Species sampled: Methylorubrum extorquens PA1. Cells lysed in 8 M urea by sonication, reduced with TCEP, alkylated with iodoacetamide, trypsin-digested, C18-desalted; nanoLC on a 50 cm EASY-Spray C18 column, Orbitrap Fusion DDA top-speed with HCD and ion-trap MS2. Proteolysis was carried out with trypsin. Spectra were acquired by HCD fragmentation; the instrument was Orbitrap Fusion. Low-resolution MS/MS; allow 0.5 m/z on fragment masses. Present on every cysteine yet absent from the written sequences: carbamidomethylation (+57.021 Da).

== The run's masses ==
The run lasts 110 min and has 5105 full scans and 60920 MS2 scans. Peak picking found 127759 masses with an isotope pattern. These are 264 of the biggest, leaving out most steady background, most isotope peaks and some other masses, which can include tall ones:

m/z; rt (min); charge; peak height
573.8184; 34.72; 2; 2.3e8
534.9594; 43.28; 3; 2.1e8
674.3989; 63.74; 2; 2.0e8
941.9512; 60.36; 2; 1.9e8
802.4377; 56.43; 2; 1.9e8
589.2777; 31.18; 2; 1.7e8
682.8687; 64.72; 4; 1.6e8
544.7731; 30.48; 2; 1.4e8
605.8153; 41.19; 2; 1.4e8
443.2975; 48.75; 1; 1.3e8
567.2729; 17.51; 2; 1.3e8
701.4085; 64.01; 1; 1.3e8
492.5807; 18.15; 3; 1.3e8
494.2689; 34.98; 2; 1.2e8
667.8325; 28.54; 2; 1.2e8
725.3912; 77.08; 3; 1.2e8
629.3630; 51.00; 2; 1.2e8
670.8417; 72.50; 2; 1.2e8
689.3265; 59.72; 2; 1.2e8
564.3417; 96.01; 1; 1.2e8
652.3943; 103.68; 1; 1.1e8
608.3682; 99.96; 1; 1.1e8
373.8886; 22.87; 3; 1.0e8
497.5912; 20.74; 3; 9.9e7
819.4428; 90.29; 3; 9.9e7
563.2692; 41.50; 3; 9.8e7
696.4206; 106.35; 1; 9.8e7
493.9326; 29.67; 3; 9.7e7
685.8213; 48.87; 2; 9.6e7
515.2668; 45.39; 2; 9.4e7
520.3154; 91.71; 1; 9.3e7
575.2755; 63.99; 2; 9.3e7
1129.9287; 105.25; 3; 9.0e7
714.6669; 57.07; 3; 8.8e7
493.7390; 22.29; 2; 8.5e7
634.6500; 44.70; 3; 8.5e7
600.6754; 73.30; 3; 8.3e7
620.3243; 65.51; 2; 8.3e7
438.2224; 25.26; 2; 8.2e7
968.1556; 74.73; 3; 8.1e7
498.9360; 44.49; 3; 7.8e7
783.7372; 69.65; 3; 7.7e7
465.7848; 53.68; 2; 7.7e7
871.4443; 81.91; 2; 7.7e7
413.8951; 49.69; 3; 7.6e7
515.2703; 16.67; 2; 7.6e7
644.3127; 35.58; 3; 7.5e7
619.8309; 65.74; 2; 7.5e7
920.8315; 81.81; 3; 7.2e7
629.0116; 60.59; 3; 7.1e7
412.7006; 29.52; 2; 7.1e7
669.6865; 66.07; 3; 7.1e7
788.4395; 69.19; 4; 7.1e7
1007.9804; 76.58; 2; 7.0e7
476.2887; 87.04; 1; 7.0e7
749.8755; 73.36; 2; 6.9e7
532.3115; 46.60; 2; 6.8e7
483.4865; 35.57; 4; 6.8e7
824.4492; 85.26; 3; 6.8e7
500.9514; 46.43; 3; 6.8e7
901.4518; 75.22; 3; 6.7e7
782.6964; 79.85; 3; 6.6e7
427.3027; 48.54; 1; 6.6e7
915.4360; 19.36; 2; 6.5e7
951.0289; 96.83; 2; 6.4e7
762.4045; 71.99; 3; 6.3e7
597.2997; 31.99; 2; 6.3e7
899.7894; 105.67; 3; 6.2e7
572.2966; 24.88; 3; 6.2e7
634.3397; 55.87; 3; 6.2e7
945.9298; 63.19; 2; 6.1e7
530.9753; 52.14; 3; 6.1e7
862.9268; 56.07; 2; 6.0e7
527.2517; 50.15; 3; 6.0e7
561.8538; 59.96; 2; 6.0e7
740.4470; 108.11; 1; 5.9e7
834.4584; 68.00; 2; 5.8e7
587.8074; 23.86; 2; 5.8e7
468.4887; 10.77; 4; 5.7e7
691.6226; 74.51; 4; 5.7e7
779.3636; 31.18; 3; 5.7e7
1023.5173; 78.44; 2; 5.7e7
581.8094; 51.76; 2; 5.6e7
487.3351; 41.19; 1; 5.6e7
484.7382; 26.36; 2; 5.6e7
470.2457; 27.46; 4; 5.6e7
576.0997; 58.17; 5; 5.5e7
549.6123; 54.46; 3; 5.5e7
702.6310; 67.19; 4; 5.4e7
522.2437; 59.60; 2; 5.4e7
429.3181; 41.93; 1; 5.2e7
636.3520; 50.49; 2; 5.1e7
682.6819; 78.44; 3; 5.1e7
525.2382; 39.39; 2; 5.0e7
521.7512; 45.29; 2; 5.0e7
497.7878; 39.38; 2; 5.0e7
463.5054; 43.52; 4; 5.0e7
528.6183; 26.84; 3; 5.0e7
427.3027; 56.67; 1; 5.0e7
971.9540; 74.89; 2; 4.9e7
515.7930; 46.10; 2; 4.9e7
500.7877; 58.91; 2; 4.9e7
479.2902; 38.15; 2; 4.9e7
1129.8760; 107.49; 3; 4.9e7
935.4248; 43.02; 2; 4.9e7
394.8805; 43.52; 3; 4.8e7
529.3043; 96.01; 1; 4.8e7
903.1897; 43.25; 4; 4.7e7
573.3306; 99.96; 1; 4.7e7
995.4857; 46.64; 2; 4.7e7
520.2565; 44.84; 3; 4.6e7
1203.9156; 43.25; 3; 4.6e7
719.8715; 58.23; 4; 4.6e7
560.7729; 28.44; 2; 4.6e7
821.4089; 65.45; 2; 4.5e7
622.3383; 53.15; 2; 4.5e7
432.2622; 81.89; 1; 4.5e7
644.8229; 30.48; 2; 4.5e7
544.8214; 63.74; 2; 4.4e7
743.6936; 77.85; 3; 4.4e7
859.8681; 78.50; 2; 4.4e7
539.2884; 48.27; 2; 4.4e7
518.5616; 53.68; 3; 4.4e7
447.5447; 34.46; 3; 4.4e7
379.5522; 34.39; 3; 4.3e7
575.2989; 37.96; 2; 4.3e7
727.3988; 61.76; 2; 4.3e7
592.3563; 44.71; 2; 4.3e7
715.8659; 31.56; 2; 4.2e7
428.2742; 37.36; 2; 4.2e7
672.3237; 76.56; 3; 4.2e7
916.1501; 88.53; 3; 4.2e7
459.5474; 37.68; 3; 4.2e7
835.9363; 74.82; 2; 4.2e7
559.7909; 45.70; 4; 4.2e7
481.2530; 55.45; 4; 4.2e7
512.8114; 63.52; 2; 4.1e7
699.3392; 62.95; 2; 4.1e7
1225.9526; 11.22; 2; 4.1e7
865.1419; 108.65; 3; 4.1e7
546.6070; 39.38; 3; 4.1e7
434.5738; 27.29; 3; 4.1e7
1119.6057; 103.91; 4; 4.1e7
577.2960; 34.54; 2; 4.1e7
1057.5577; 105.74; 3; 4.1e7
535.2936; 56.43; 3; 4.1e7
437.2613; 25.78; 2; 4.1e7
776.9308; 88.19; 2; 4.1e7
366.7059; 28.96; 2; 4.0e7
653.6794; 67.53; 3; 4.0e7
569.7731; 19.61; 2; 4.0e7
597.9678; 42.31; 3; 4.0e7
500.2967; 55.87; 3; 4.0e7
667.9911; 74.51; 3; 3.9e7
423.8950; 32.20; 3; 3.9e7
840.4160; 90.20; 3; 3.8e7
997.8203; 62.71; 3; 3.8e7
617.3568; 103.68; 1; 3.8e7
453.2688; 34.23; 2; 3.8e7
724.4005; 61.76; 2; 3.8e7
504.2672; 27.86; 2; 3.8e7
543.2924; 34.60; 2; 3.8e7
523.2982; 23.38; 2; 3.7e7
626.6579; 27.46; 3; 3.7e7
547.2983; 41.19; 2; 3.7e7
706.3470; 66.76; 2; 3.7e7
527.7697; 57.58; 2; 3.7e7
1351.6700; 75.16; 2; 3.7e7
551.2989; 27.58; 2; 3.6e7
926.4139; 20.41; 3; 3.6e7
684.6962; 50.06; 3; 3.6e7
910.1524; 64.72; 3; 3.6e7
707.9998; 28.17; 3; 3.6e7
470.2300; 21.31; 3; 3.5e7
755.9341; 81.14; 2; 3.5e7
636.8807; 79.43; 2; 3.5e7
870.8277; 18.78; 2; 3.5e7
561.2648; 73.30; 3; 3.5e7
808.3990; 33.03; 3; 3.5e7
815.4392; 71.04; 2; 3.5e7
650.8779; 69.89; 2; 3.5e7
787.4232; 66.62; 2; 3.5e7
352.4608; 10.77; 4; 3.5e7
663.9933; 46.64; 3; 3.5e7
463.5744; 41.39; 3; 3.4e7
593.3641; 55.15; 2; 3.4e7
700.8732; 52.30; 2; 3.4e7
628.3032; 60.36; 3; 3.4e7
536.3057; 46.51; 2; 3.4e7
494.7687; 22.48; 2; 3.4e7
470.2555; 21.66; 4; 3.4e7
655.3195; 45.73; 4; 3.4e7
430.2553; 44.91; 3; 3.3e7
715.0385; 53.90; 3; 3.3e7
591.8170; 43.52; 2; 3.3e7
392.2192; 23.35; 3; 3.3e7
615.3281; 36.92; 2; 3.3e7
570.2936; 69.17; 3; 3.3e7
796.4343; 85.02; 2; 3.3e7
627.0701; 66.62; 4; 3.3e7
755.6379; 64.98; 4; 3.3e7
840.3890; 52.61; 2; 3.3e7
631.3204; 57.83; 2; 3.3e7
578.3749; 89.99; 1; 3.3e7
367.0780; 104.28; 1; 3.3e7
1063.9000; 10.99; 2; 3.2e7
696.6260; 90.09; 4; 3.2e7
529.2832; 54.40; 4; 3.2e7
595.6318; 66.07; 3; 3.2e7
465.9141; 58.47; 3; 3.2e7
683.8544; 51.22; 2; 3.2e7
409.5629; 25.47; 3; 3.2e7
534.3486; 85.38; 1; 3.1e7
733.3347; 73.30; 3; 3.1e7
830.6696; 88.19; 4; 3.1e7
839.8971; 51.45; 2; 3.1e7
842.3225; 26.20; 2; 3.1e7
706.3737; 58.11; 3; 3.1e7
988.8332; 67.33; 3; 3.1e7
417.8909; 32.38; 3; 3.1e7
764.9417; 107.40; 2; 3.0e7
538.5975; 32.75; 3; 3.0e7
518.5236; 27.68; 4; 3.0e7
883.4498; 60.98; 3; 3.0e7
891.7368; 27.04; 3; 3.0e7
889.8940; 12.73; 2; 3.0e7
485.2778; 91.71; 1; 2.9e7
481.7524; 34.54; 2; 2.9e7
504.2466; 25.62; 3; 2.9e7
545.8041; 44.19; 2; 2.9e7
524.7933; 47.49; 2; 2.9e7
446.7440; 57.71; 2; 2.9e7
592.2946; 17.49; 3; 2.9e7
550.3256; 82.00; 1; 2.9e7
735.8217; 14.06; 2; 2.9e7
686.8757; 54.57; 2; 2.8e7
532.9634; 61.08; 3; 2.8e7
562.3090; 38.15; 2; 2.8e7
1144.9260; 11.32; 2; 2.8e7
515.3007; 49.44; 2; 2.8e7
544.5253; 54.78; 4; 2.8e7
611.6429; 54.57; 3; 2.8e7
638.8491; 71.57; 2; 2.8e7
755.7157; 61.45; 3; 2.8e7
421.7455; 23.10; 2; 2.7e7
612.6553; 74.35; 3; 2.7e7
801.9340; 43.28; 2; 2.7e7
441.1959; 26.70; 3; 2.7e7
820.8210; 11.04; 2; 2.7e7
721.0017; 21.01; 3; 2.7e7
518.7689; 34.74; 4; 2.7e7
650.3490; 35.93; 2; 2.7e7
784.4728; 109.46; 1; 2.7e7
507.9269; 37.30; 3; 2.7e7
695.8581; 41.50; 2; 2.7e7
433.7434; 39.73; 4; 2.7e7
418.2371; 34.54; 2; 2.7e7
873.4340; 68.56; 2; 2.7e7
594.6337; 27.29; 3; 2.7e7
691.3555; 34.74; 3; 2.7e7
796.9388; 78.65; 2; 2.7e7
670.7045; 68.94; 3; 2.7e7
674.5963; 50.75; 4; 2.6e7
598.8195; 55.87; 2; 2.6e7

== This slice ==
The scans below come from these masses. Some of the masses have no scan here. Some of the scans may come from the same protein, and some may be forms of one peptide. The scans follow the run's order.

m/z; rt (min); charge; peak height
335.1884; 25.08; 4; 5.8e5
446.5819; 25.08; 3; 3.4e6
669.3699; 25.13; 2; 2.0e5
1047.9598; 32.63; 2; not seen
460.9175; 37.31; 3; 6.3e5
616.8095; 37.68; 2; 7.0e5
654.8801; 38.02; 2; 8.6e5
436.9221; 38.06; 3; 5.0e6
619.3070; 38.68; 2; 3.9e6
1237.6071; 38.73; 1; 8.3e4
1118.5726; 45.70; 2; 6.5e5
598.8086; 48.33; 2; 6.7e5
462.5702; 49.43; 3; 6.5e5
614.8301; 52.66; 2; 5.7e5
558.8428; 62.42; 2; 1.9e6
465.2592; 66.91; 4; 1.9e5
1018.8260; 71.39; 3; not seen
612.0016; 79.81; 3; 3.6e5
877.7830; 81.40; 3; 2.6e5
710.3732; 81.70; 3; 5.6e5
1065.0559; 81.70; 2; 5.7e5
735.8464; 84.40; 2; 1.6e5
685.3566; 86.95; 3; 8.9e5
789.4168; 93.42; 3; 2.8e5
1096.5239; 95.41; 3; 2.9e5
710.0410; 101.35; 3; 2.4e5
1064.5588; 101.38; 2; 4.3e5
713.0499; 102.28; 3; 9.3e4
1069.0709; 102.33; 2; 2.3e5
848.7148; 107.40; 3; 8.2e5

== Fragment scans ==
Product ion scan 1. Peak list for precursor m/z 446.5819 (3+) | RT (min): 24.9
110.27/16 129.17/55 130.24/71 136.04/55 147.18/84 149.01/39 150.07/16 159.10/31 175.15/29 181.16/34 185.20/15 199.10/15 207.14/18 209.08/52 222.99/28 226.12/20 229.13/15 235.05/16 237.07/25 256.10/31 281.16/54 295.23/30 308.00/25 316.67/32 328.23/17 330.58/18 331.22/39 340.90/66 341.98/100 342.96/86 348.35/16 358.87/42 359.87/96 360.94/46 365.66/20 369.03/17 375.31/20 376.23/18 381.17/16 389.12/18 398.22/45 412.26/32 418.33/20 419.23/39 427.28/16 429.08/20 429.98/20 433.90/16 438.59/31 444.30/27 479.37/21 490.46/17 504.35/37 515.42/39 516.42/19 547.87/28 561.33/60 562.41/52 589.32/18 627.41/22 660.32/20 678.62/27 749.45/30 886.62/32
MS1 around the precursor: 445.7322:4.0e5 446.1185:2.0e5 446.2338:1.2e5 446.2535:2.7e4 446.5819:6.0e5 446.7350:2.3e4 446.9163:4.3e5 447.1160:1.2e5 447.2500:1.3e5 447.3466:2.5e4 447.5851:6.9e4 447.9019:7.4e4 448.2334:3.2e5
Top candidate: GSVHAHAYALALK
Confidence in the match: high, 99%
Source protein: Manganese catalase (cat, A0A1S1P8D3, Methylorubrum extorquens)
Ion assignments:
mz,ion
110.27,Imm-H
129.17,y1-18
136.04,Imm-Y
147.18,y1
222.99,y4(2+)
226.12,b3-18
295.23,b6(2+)
331.22,y3
375.31,y7(2+)
381.17,b4
398.22,b12(3+)
412.26,b8(2+)
427.28,y4-17
444.30,y4
479.37,y9(2+)
504.35,b10(2+)
515.42,y5
547.87,y10(2+)
589.32,b6
660.32,b7
678.62,y6
749.45,y7
886.62,y8

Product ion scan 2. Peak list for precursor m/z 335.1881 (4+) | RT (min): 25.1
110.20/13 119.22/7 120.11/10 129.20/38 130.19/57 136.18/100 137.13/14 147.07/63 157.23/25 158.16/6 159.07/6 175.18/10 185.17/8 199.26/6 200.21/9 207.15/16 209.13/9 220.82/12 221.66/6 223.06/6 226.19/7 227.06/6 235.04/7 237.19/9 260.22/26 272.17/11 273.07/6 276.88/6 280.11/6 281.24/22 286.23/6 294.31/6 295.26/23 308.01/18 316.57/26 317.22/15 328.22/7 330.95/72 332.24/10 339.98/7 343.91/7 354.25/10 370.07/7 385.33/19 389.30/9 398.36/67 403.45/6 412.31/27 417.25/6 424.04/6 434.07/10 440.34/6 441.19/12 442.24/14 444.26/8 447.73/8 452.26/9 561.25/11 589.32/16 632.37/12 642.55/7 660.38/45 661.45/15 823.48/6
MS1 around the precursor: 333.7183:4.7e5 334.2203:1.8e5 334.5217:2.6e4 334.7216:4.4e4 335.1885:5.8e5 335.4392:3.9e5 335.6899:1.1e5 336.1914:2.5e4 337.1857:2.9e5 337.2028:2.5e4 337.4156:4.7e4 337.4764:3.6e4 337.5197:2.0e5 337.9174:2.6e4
The same neutral mass as scan 1, in a different charge state and at about the same time. Shared peaks include that scan's b6, b6(2+), b7, b8(2+) and y1.
Top candidate: GSVHAHAYALALK
Confidence in the match: high, 99%
Source protein: Manganese catalase (cat, A0A1S1P8D3, Methylorubrum extorquens)
Ion assignments:
mz,ion
110.20,Imm-H
129.20,y1-18
136.18,Imm-Y
147.07,y1
226.19,b3-18
260.22,y2
286.23,b6-18(2+)
295.26,b6(2+)
339.98,y6(2+)
412.31,b8(2+)
447.73,b9(2+)
452.26,b5
589.32,b6
660.38,b7
661.45,b7 isotope
823.48,b8

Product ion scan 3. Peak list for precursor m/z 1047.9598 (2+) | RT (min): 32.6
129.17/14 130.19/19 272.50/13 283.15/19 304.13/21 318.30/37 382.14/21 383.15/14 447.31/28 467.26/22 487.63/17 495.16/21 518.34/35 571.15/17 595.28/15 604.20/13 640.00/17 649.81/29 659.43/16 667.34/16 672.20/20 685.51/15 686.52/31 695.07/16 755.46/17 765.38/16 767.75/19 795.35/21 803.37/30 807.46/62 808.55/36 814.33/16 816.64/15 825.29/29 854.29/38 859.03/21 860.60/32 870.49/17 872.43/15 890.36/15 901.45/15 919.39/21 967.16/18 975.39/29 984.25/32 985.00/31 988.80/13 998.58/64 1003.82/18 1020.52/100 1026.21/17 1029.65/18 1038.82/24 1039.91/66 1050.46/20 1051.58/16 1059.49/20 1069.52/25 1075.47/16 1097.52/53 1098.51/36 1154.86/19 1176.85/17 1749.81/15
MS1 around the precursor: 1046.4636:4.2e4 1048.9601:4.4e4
Top candidate: none found

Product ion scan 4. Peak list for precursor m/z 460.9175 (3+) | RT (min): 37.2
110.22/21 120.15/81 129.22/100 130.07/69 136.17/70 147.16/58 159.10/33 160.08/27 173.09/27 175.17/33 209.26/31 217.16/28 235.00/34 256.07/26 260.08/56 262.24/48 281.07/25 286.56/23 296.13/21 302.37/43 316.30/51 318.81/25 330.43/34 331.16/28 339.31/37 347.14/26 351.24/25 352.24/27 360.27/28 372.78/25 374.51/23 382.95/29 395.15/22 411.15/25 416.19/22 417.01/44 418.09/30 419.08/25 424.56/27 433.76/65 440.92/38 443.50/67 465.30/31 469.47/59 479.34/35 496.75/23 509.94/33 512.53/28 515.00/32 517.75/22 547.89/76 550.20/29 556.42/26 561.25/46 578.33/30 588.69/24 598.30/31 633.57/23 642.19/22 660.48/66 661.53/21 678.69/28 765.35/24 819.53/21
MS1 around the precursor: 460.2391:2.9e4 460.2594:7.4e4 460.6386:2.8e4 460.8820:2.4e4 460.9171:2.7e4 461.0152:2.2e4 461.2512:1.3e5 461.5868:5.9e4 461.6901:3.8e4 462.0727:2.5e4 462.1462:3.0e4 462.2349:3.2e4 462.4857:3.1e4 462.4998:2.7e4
Relative to scan 1, the neutral mass is about 43.01 Da heavier. Shared peaks include that scan's y1, y3, y9(2+) and y10(2+). Moved by the same mass, divided by the ion's charge: that scan's b8(2+) to 433.76.
Top candidate: (carb)-GSVHAHAYALALK
Confidence in the match: medium, 65%
Runners-up: anything else [very low, 35%]
Source protein: Manganese catalase (cat, A0A1S1P8D3, Methylorubrum extorquens), if the peptide is right
Ion assignments:
mz,ion
110.22,Imm-H
136.17,Imm-Y
147.16,y1
260.08,y2
331.16,y3
352.24,b7(2+)
433.76,b8(2+)
443.50,y8(2+)
469.47,b9(2+)
479.34,y9(2+)
547.89,y10(2+)
561.25,b11(2+)

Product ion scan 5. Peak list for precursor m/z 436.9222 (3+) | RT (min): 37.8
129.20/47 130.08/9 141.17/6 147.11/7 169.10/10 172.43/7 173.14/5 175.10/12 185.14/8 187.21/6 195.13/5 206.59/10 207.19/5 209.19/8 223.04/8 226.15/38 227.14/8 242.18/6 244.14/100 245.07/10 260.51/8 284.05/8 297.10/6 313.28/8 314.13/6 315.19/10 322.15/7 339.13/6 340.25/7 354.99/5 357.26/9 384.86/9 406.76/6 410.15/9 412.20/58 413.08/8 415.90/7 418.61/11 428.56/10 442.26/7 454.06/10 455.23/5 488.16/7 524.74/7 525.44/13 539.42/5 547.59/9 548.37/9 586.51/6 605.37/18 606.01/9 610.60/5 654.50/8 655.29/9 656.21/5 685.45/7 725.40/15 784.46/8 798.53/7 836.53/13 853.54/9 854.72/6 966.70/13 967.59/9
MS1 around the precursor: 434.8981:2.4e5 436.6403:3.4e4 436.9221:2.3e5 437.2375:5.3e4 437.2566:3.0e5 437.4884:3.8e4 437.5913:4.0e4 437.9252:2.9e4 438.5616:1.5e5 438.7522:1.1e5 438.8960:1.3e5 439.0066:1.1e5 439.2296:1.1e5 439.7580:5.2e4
Top candidate: VDKLQAELPAPK
Confidence in the match: high, 99%
Source protein: Manganese catalase (cat, A0A1S1P8D3, Methylorubrum extorquens)
Ion assignments:
mz,ion
129.20,y1-18
147.11,y1
187.21,a2
206.59,y4(2+)
226.15,y2-18
244.14,y2
315.19,y3
412.20,y4
413.08,y4 isotope
525.44,y5
605.37,y11(2+)
654.50,y6
655.29,b6
725.40,y7
784.46,b7
853.54,y8
854.72,y8 isotope
966.70,y9
967.59,y9 isotope

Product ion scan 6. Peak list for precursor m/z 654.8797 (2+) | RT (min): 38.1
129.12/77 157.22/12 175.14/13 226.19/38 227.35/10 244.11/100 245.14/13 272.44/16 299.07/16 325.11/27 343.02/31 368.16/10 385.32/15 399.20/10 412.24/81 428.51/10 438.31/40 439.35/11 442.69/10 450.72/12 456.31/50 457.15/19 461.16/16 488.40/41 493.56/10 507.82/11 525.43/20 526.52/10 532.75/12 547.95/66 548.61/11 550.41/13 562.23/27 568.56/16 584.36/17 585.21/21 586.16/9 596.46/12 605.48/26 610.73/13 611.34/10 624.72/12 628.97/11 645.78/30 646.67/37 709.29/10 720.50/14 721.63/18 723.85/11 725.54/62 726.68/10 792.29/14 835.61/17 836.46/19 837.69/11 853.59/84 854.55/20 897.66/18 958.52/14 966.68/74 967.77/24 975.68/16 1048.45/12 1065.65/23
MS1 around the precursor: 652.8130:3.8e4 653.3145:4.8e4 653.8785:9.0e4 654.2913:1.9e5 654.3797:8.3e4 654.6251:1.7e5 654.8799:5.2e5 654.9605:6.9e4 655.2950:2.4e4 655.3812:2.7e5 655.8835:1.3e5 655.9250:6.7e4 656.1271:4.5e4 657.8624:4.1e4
The same neutral mass as scan 5, in a different charge state and at about the same time. Recurring here: scan 5's y2, y4, y5, y7, y8, y9 and y11(2+).
Top candidate: VDKLQAELPAPK
Confidence in the match: high, 99%
Source protein: Manganese catalase (cat, A0A1S1P8D3, Methylorubrum extorquens)
Ion assignments:
mz,ion
129.12,y1-18
226.19,y2-18
244.11,y2
325.11,b3-18
343.02,b3
412.24,y4
438.31,b4-18
456.31,b4
457.15,b4 isotope
525.43,y5
547.95,y10(2+)
584.36,b5
605.48,y11(2+)
645.78,prec-18(2+)
725.54,y7
726.68,y7 isotope
853.59,y8
854.55,y8 isotope
897.66,b8
966.68,y9
967.77,y9 isotope
1065.65,b10

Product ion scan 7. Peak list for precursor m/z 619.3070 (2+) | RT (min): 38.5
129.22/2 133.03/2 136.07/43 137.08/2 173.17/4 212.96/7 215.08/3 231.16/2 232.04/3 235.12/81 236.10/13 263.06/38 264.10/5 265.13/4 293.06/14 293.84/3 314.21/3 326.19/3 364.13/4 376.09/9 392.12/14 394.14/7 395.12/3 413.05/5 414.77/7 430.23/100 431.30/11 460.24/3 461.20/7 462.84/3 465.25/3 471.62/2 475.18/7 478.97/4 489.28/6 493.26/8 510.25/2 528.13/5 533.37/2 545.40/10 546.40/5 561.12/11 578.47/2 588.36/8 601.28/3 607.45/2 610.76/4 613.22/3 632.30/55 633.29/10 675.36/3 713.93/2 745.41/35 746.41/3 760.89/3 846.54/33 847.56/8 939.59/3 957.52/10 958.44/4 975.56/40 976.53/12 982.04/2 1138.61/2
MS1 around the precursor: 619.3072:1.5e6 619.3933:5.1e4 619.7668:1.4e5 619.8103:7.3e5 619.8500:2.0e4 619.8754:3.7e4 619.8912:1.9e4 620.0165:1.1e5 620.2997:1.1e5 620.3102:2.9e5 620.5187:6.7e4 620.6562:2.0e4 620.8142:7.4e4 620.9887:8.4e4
Top candidate: VYETLSDPTGR
Confidence in the match: high, 99%
Source protein: Manganese catalase (cat, A0A1S1P8D3, Methylorubrum extorquens)
Ion assignments:
mz,ion
136.07,Imm-Y
215.08,y2-17
232.04,y2
235.12,a2
263.06,b2
392.12,b3
430.23,y4
431.30,y4 isotope
465.25,a4
475.18,b4-18
493.26,b4
545.40,y5
546.40,y5 isotope
561.12,y10-18(2+)
588.36,b5-18
632.30,y6
633.29,y6 isotope
675.36,b6-18
745.41,y7
746.41,y7 isotope
846.54,y8
847.56,y8 isotope
957.52,y9-18
975.56,y9
976.53,y9 isotope
1138.61,y10

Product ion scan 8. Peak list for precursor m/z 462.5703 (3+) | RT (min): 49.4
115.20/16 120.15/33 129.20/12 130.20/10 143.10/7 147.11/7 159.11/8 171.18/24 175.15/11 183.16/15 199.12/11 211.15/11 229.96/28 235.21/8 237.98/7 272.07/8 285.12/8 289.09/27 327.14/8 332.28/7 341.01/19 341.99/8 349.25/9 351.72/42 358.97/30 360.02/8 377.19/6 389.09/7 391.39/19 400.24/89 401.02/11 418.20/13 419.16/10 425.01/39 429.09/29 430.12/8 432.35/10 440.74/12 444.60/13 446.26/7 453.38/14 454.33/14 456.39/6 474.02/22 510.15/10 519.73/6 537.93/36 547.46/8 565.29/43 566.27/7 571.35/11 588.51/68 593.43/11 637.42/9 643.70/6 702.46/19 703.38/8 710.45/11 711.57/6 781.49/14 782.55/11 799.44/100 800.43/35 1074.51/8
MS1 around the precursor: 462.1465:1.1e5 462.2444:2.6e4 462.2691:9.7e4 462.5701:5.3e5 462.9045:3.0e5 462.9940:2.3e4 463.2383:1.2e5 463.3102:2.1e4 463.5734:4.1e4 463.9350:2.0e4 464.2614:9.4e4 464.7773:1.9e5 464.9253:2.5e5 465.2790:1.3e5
Top candidate: LPTGAFPHFENR
Confidence in the match: high, 99%
Source protein: Alpha/beta fold hydrolase (KEC54_23905, A0AAX3WEM2, Methylorubrum extorquens)
Ion assignments:
mz,ion
120.15,Imm-F
175.15,y1
183.16,a2
211.15,b2
272.07,y2-17
285.12,b6-18(2+)
289.09,y2
351.72,y5(2+)
358.97,y9(3+)
391.39,y6-18(2+)
400.24,y6(2+)
418.20,y3
425.01,y11(3+)
474.02,y7(2+)
537.93,y9(2+)
565.29,y4
566.27,y4 isotope
588.51,y10(2+)
702.46,y5
703.38,y5 isotope
799.44,y6
800.43,y6 isotope
1074.51,y9

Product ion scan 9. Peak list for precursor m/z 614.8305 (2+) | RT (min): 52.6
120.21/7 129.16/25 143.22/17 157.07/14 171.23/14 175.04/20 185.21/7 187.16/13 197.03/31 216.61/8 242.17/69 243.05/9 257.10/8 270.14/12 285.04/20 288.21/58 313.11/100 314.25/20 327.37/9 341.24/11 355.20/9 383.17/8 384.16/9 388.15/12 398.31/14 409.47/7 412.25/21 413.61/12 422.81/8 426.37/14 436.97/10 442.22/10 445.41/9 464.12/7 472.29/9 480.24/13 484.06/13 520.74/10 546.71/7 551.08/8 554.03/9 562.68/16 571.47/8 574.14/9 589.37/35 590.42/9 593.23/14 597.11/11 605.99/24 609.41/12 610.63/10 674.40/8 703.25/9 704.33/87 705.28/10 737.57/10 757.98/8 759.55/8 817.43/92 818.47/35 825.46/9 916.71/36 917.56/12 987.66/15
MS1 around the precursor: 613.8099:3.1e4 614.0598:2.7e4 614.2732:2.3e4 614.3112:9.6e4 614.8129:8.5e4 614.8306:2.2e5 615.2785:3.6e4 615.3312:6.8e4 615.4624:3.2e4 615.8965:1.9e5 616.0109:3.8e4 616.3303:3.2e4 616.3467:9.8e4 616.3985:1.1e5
Top candidate: AAVAVLN(deam)GEDLR
Confidence in the match: high, 98%
Source protein: Calcineurin-like phosphoesterase domain-containing protein (TK0001_3343, A0A2N9ARG4, Methylorubrum extorquens)
Ion assignments:
mz,ion
143.22,b2
157.07,y1-18
175.04,y1
242.17,b3
270.14,y2-18
288.21,y2
313.11,b4
384.16,a5
409.47,y7(2+)
412.25,b5
589.37,y5
590.42,y5 isotope
605.99,prec-18(2+)
704.33,y6
705.28,y6 isotope
817.43,y7
818.47,y7 isotope
916.71,y8
917.56,y8 isotope
987.66,y9

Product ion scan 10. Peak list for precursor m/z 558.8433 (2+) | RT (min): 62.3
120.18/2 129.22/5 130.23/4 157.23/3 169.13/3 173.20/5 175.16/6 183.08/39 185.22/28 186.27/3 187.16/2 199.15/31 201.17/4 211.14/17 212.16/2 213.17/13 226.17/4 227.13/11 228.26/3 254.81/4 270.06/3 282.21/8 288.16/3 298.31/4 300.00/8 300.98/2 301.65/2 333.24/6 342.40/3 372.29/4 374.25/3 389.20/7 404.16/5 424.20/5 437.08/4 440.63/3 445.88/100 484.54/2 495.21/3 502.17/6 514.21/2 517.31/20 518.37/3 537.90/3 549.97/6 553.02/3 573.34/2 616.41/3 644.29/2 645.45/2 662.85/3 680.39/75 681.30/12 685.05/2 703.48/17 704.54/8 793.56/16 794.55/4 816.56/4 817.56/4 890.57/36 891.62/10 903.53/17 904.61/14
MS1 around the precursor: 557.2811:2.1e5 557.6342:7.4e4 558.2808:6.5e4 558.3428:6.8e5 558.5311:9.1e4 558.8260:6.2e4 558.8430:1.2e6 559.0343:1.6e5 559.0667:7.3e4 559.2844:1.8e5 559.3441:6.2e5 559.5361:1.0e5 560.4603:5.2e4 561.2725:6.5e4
Top candidate: ILPIYQTLR
Confidence in the match: high, 99%
Source protein: Calcineurin-like phosphoesterase domain-containing protein (TK0001_3343, A0A2N9ARG4, Methylorubrum extorquens)
Ion assignments:
mz,ion
175.16,y1
199.15,a2
227.13,b2
288.16,y2
372.29,y3-17
389.20,y3
445.88,y7(2+)
517.31,y4
518.37,y4 isotope
680.39,y5
681.30,y5 isotope
793.56,y6
794.55,y6 isotope
890.57,y7
891.62,y7 isotope

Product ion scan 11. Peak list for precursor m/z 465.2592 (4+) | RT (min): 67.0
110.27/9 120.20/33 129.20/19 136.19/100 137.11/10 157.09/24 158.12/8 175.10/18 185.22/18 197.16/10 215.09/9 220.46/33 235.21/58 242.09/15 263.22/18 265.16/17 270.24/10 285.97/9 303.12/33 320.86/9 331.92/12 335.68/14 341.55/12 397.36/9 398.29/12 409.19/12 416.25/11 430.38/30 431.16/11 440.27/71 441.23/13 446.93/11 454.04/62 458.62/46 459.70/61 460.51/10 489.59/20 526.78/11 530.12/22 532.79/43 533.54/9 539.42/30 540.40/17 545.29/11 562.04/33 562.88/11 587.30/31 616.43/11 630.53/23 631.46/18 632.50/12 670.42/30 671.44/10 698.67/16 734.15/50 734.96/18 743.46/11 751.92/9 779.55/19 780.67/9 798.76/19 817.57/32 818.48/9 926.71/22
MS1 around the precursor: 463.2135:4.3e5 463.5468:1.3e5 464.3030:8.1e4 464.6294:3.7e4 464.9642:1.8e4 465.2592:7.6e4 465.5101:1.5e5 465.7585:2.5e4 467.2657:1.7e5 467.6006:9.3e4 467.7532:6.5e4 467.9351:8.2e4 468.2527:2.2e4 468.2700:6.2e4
Top candidate: VYEALRLPVFMVHGAR
Confidence in the match: high, 99%
Source protein: Alpha/beta fold hydrolase (KEC54_23905, A0AAX3WEM2, Methylorubrum extorquens)
Ion assignments:
mz,ion
110.27,Imm-H
120.20,Imm-F
136.19,Imm-Y
157.09,y1-18
175.10,y1
235.21,a2
263.22,b2
270.24,y5(2+)
303.12,y3
440.27,y4
441.23,y4 isotope
458.62,y8(2+)
532.79,y14(3+)
539.42,y5
562.04,b15(3+)
587.30,y15(3+)
670.42,y6
671.44,y6 isotope
698.67,y12(2+)
734.15,y13(2+)
798.76,y14(2+)
817.57,y7
818.48,y7 isotope

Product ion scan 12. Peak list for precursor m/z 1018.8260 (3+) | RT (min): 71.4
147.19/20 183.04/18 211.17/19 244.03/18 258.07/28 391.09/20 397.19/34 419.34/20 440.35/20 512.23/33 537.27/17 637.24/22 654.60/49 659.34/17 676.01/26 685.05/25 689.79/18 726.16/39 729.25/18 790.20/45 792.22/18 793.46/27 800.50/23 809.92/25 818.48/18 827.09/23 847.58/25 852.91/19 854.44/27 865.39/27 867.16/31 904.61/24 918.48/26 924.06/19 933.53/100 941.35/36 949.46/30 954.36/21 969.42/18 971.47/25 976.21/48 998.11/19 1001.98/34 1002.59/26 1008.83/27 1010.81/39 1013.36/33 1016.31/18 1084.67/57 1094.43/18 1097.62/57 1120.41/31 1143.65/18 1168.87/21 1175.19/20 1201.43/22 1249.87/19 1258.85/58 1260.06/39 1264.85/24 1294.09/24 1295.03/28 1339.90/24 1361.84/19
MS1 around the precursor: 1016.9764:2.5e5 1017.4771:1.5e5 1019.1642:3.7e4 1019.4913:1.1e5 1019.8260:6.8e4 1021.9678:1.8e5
Top candidate: AGEPLADYADTAADDPATLVYTSGTTSRPK
Confidence in the match: fairly high, 90%
Source protein: AMP-binding protein (KEC54_01480, A0AAX3WIE2, Methylorubrum extorquens)
Ion assignments:
mz,ion
147.19,y1
244.03,y2
258.07,b3
440.35,a5
654.60,b7
685.05,y20(3+)
790.20,y15(2+)
847.58,y16(2+)
933.53,y27(3+)
976.21,y19(2+)
1097.62,y10
1201.43,y23(2+)
1249.87,y24-18(2+)
1258.85,y24(2+)
1294.09,y25(2+)

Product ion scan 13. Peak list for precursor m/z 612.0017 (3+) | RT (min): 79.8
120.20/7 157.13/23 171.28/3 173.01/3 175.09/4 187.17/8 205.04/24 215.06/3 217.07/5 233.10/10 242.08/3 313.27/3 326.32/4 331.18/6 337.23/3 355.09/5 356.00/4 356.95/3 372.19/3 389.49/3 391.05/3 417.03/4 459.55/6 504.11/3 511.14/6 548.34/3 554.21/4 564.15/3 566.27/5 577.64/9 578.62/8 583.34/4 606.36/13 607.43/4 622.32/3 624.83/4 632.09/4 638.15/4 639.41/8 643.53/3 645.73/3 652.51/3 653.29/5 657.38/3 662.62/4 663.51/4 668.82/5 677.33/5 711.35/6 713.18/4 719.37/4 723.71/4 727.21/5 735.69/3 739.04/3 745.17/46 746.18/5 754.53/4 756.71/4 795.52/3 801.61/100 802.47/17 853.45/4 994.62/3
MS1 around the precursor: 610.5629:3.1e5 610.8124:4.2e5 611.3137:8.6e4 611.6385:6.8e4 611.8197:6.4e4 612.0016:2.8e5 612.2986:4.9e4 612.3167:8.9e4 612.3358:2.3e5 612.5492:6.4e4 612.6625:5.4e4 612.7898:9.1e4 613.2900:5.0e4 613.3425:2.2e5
Top candidate: TMLGFETLTLAPIDRR
Confidence in the match: fairly high, 85%
Runners-up: anything else [very low, 15%]
Source protein: Aminopeptidase (TK0001_0833, A0A2N9AJ98, Methylorubrum extorquens)
Ion assignments:
mz,ion
120.20,Imm-F
157.13,y1-18
175.09,y1
205.04,a2
233.10,b2
331.18,y2
606.36,prec-18(3+)
745.17,y13(2+)
801.61,y14(2+)

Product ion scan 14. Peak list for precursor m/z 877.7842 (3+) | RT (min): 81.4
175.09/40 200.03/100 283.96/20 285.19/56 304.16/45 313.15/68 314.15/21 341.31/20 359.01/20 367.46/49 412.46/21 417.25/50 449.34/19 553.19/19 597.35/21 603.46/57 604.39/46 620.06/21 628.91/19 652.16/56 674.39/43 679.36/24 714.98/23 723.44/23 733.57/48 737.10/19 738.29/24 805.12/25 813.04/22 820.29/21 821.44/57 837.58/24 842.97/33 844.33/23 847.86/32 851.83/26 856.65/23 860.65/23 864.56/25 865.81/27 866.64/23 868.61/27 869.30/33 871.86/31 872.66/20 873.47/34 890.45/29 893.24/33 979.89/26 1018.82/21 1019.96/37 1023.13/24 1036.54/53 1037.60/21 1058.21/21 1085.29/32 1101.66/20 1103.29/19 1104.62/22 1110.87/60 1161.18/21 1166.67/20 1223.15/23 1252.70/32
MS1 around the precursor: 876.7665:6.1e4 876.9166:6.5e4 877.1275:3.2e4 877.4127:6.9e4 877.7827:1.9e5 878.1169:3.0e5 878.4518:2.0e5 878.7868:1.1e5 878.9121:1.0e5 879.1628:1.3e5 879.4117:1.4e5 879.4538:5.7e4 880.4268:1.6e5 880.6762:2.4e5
Top candidate: AAGLVNAKPWNGSLSESQFAWLER
Confidence in the match: high, 99%
Source protein: a variant or close relative of Calcineurin-like phosphoesterase domain-containing protein (TK0001_3343, A0A2N9ARG4, Methylorubrum extorquens)
Ion assignments:
mz,ion
175.09,y1
200.03,b3
304.16,y2
313.15,b4
417.25,y3
597.35,b7
603.46,y4
674.39,y5
821.44,y6
871.86,prec-18(3+)
979.89,b19(2+)
1036.54,y8
1037.60,y8 isotope
1101.66,y19-18(2+)
1104.62,b11-18
1110.87,y19(2+)
1252.70,y10

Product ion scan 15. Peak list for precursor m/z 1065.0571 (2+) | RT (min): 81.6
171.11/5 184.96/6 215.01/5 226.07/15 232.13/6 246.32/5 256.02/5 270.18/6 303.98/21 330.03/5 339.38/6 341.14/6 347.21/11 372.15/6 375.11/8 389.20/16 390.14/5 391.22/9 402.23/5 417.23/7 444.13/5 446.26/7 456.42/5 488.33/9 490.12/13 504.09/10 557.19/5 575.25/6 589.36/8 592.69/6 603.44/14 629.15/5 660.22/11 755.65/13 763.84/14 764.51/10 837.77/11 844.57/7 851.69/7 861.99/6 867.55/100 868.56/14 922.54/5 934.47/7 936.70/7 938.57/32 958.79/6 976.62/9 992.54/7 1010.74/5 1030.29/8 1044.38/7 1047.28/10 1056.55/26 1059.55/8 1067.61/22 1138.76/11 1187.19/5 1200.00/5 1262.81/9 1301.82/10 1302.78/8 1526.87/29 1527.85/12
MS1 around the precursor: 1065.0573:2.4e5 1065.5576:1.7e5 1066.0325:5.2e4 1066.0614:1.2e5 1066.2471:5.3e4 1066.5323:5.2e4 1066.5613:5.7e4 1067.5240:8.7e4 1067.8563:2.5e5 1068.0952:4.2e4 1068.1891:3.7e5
Top candidate: FGVIADPQYAEAPPNLTLGR
Confidence in the match: high, 99%
Source protein: Calcineurin-like phosphoesterase domain-containing protein (TK0001_3343, A0A2N9ARG4, Methylorubrum extorquens)
Ion assignments:
mz,ion
232.13,y2
303.98,b3
389.20,a4
417.23,b4
446.26,y4
488.33,b5
575.25,a6
603.44,b6
763.84,y14(2+)
867.55,y8
868.56,y8 isotope
938.57,y9
1067.61,y10
1138.76,y11
1262.81,b12
1301.82,y12
1302.78,y12 isotope
1526.87,y14
1527.85,y14 isotope

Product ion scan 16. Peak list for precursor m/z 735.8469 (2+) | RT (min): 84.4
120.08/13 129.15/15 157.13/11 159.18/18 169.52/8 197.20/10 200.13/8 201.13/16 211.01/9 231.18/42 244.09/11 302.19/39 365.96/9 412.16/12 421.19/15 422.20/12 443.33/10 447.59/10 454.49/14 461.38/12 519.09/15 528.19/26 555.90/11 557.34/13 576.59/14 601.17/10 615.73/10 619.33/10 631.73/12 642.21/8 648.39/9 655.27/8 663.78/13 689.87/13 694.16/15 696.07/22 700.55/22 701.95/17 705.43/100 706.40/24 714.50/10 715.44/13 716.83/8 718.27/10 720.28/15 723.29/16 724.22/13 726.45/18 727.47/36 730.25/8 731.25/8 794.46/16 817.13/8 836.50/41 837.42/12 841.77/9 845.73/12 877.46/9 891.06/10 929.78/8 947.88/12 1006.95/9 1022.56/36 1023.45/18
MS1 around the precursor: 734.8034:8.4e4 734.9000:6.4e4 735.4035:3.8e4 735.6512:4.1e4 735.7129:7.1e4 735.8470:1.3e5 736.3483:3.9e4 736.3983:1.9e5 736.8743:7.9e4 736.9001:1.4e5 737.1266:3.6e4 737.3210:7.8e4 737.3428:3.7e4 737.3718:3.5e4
Top candidate: TEAFWMPFTANR
Confidence in the match: high, 99%
Source protein: Aspartate aminotransferase family protein (KEC54_07270, A0AAX3WM74, Methylorubrum extorquens)
Ion assignments:
mz,ion
120.08,Imm-F
157.13,y1-18
159.18,Imm-W
231.18,b2
302.19,b3
421.19,a4
443.33,y4-18
461.38,y4
705.43,y6
706.40,y6 isotope
836.50,y7
837.42,y7 isotope
1022.56,y8
1023.45,y8 isotope

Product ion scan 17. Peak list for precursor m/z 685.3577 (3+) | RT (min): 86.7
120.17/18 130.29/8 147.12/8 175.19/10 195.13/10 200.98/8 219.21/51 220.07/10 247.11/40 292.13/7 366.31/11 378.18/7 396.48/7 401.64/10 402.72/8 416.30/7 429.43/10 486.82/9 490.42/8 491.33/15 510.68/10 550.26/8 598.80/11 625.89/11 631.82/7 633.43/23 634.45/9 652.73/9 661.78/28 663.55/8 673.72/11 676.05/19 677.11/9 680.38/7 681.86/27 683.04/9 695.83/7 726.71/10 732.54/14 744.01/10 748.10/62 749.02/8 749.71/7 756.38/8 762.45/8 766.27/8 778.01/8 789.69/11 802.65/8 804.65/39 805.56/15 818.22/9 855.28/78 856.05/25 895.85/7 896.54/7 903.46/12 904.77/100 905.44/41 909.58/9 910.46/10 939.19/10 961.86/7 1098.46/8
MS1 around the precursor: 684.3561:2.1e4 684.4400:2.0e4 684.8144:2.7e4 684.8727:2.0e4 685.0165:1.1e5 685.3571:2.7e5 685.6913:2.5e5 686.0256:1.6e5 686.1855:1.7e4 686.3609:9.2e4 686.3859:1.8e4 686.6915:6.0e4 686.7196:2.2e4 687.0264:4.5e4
Top candidate: FVVTLGDIIDRDVASYDR
Confidence in the match: fairly high, 90%
Source protein: Calcineurin-like phosphoesterase domain-containing protein (TK0001_3343, A0A2N9ARG4, Methylorubrum extorquens)
Ion assignments:
mz,ion
120.17,Imm-F
175.19,y1
219.21,a2
247.11,b2
366.31,y9(3+)
491.33,y8(2+)
661.78,y11(2+)
732.54,b7
748.10,y13(2+)
804.65,y14(2+)
855.28,y15(2+)
904.77,y16(2+)

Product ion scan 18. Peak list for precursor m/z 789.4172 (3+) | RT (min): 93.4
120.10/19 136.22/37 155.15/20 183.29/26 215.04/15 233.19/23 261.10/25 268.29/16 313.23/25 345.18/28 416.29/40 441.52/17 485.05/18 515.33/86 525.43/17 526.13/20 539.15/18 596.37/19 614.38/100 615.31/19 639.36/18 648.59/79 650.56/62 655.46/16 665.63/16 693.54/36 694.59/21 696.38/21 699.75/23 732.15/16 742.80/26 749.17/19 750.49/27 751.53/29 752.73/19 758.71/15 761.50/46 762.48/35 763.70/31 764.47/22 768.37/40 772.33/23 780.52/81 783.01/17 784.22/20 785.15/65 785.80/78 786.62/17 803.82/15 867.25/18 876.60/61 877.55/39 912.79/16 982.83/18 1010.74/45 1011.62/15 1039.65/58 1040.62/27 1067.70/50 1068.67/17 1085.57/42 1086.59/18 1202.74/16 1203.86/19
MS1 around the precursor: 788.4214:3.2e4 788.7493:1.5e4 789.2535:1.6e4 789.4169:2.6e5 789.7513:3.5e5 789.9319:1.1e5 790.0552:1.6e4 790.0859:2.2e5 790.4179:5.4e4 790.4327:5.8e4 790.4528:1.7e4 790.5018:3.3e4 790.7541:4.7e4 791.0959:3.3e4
Top candidate: GRVPGLLGMEGPYYDFVVAGIR
Confidence in the match: high, 99%
Source protein: Calcineurin-like phosphoesterase domain-containing protein (TK0001_3343, A0A2N9ARG4, Methylorubrum extorquens)
Ion assignments:
mz,ion
120.10,Imm-F
136.22,Imm-Y
313.23,b3
345.18,y3
416.29,y4
441.52,b9(2+)
515.33,y5
525.43,b11-18(2+)
596.37,y6-18
614.38,y6
615.31,y6 isotope
650.56,y11(2+)
655.46,b13-18(2+)
693.54,b7
694.59,b7 isotope
750.49,b8
761.50,y7
803.82,b15(2+)
876.60,y8
877.55,y8 isotope
1010.74,b10
1039.65,y9
1040.62,y9 isotope
1067.70,b11
1068.67,b11 isotope
1202.74,y10

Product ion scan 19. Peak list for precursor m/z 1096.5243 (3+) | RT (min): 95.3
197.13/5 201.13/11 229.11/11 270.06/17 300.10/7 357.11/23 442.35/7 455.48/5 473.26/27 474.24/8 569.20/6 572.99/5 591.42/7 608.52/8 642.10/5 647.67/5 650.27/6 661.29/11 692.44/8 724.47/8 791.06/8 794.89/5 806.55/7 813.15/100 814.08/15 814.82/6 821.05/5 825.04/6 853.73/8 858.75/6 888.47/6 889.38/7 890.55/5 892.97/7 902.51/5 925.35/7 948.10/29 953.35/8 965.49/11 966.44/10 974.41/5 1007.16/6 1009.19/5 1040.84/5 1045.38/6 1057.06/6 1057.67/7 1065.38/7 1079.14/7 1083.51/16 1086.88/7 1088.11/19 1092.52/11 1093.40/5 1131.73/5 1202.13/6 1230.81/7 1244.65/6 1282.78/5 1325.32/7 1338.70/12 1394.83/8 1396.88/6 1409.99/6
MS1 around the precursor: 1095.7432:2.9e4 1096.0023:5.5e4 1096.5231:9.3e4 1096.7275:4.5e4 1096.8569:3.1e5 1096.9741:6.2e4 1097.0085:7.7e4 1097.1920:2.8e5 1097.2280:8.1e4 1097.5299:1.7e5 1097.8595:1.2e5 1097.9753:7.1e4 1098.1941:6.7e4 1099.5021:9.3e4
Top candidate: DIAGIWNSSEHALPGDPPGELEIVEGMPDGGK
Confidence in the match: fairly high, 90%
Source protein: Manganese catalase (cat, A0A1S1P8D3, Methylorubrum extorquens)
Ion assignments:
mz,ion
201.13,a2
229.11,b2
300.10,b3
357.11,b4
473.26,y5
474.24,y5 isotope
661.29,y7
813.15,y16(2+)
889.38,y9
1079.14,b21(2+)
1244.65,y12

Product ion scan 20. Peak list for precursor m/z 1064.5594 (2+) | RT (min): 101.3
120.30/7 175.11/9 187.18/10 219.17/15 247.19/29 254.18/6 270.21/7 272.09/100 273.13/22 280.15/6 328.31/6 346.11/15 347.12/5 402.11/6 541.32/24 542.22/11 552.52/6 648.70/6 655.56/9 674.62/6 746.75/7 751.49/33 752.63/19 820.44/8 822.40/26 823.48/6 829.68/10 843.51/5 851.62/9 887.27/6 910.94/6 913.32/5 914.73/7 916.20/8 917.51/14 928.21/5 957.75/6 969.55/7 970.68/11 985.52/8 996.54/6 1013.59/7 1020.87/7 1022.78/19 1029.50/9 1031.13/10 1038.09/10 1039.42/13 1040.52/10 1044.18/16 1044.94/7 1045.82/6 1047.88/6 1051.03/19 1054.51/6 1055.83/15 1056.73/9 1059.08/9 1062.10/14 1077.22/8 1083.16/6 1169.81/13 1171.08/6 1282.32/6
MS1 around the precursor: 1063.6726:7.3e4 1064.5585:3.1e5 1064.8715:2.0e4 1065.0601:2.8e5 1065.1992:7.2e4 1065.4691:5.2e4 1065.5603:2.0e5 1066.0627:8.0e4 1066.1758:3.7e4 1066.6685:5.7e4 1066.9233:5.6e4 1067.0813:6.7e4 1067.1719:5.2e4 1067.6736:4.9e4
Top candidate: FVVLDGNDVSLFAPLPGDPR
Confidence in the match: high, 99%
Source protein: Calcineurin-like phosphoesterase domain-containing protein (TK0001_3343, A0A2N9ARG4, Methylorubrum extorquens)
Ion assignments:
mz,ion
175.11,y1
219.17,a2
247.19,b2
254.18,y2-18
272.09,y2
328.31,b3-18
346.11,b3
541.32,y5
542.22,y5 isotope
751.49,y7
752.63,y7 isotope
822.40,y8
823.48,y8 isotope
843.51,b8-17
969.55,y9
1029.50,b10-17
1055.83,prec-18(2+)
1169.81,y11

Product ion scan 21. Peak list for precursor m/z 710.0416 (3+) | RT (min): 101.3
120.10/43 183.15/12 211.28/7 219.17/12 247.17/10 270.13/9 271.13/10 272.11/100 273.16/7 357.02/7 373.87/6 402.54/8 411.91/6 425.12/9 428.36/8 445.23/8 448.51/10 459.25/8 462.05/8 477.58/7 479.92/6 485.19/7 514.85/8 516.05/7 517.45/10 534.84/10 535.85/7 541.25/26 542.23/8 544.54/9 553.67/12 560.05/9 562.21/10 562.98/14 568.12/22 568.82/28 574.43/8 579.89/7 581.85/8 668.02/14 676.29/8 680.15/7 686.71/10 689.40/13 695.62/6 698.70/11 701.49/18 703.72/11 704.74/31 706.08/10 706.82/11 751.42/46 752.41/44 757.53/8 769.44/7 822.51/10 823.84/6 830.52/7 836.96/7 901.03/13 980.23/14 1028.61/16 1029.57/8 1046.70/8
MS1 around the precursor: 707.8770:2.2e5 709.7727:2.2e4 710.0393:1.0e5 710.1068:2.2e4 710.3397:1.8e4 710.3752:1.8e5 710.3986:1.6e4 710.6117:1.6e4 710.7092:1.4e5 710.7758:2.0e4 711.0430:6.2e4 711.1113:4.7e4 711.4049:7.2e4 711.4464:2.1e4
The same neutral mass as scan 20, in a different charge state and at about the same time. Recurring here: scan 20's b2, y2, y5, y7 and y8.
Top candidate: FVVLDGNDVSLFAPLPGDPR
Confidence in the match: fairly high, 90%
Source protein: Calcineurin-like phosphoesterase domain-containing protein (TK0001_3343, A0A2N9ARG4, Methylorubrum extorquens)
Ion assignments:
mz,ion
120.10,Imm-F
219.17,a2
247.17,b2
271.13,y5(2+)
272.11,y2
411.91,y8(2+)
459.25,b4
485.19,y9(2+)
514.85,b10-18(2+)
541.25,y5
542.23,y5 isotope
574.43,b5
689.40,b13(2+)
751.42,y7
822.51,y8
1046.70,b10

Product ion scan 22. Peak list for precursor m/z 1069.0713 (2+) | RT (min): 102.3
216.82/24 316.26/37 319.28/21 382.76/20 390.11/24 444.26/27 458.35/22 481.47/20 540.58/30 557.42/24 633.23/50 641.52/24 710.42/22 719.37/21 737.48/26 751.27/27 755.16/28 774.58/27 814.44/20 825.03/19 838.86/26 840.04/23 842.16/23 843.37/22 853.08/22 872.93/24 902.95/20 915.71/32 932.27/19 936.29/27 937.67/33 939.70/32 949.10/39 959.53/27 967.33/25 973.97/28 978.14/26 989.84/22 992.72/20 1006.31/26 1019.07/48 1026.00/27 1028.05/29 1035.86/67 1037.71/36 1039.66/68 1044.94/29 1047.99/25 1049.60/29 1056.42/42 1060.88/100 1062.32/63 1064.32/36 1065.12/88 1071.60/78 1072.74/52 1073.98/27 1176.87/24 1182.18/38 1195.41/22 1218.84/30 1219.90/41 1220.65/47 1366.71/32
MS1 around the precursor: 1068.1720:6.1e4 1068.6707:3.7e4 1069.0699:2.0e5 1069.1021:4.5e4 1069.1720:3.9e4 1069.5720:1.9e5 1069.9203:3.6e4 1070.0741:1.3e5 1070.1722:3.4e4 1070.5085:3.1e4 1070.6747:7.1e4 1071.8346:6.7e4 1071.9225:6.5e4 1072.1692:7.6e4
Top candidate: LGAPFATNFFGVTPDLVATAK
Confidence in the match: fairly high, 90%
Source protein: Aspartate aminotransferase family protein (KEC54_07270, A0AAX3WM74, Methylorubrum extorquens)
Ion assignments:
mz,ion
319.28,y3
458.35,a5
557.42,b6
814.44,y8
915.71,y9
1049.60,b10-17
1071.60,y11
1072.74,y11 isotope
1218.84,y12

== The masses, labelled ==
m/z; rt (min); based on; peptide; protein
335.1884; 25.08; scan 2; GSVHAHAYALALK; cat
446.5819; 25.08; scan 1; GSVHAHAYALALK; cat
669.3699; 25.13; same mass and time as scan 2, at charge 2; GSVHAHAYALALK; cat
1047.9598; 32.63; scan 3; no label; -
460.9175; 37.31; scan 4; (carb)-GSVHAHAYALALK (uncertain); cat, if the peptide is right
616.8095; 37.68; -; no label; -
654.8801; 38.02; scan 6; VDKLQAELPAPK; cat
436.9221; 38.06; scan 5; VDKLQAELPAPK; cat
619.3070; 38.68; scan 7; VYETLSDPTGR; cat
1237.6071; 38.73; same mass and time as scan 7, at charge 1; VYETLSDPTGR; cat
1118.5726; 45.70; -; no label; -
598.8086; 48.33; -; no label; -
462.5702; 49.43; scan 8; LPTGAFPHFENR; Alpha/beta fold hydrolase (A0AAX3WEM2)
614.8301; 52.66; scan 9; AAVAVLN(deam)GEDLR; Calcineurin-like phosphoesterase domain-containing protein (A0A2N9ARG4)
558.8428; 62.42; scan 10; ILPIYQTLR; Calcineurin-like phosphoesterase domain-containing protein (A0A2N9ARG4)
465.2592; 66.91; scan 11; VYEALRLPVFMVHGAR; Alpha/beta fold hydrolase (A0AAX3WEM2)
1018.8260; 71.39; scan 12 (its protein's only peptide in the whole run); AGEPLADYADTAADDPATLVYTSGTTSRPK; AMP-binding protein (A0AAX3WIE2) (rests on one peptide)
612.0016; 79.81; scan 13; TMLGFETLTLAPIDRR; Aminopeptidase (A0A2N9AJ98)
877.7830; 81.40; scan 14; AAGLVNAKPWNGSLSESQFAWLER; a variant or close relative of Calcineurin-like phosphoesterase domain-containing protein (A0A2N9ARG4)
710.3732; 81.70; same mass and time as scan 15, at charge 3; FGVIADPQYAEAPPNLTLGR; Calcineurin-like phosphoesterase domain-containing protein (A0A2N9ARG4)
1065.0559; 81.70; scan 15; FGVIADPQYAEAPPNLTLGR; Calcineurin-like phosphoesterase domain-containing protein (A0A2N9ARG4)
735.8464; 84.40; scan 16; TEAFWMPFTANR; Aspartate aminotransferase family protein (A0AAX3WM74)
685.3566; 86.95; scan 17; FVVTLGDIIDRDVASYDR; Calcineurin-like phosphoesterase domain-containing protein (A0A2N9ARG4)
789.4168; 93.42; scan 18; GRVPGLLGMEGPYYDFVVAGIR; Calcineurin-like phosphoesterase domain-containing protein (A0A2N9ARG4)
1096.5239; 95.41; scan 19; DIAGIWNSSEHALPGDPPGELEIVEGMPDGGK; cat
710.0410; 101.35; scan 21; FVVLDGNDVSLFAPLPGDPR; Calcineurin-like phosphoesterase domain-containing protein (A0A2N9ARG4)
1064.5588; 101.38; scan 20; FVVLDGNDVSLFAPLPGDPR; Calcineurin-like phosphoesterase domain-containing protein (A0A2N9ARG4)
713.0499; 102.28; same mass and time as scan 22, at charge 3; LGAPFATNFFGVTPDLVATAK; Aspartate aminotransferase family protein (A0AAX3WM74)
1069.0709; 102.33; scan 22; LGAPFATNFFGVTPDLVATAK; Aspartate aminotransferase family protein (A0AAX3WM74)
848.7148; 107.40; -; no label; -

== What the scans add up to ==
- Scans 1, 2, 5, 6, 7 and 19: 4 peptides of Manganese catalase (cat, A0A1S1P8D3, Methylorubrum extorquens). These scans cover residues 5-16, 166-176, 186-198 and 244-275 of its 307 residues. Scan 4 may belong here too.
- Scans 8 and 11: 2 peptides of Alpha/beta fold hydrolase (KEC54_23905, A0AAX3WEM2, Methylorubrum extorquens). These scans cover residues 269-284 and 307-318 of its 342 residues.
- Scans 9, 10, 14, 15, 17, 18, 20 and 21: 7 peptides of Calcineurin-like phosphoesterase domain-containing protein (TK0001_3343, A0A2N9ARG4, Methylorubrum extorquens) or of its close relatives.
- Scans 16 and 22: 2 peptides of Aspartate aminotransferase family protein (KEC54_07270, A0AAX3WM74, Methylorubrum extorquens). These scans cover residues 12-23 and 267-287 of its 445 residues.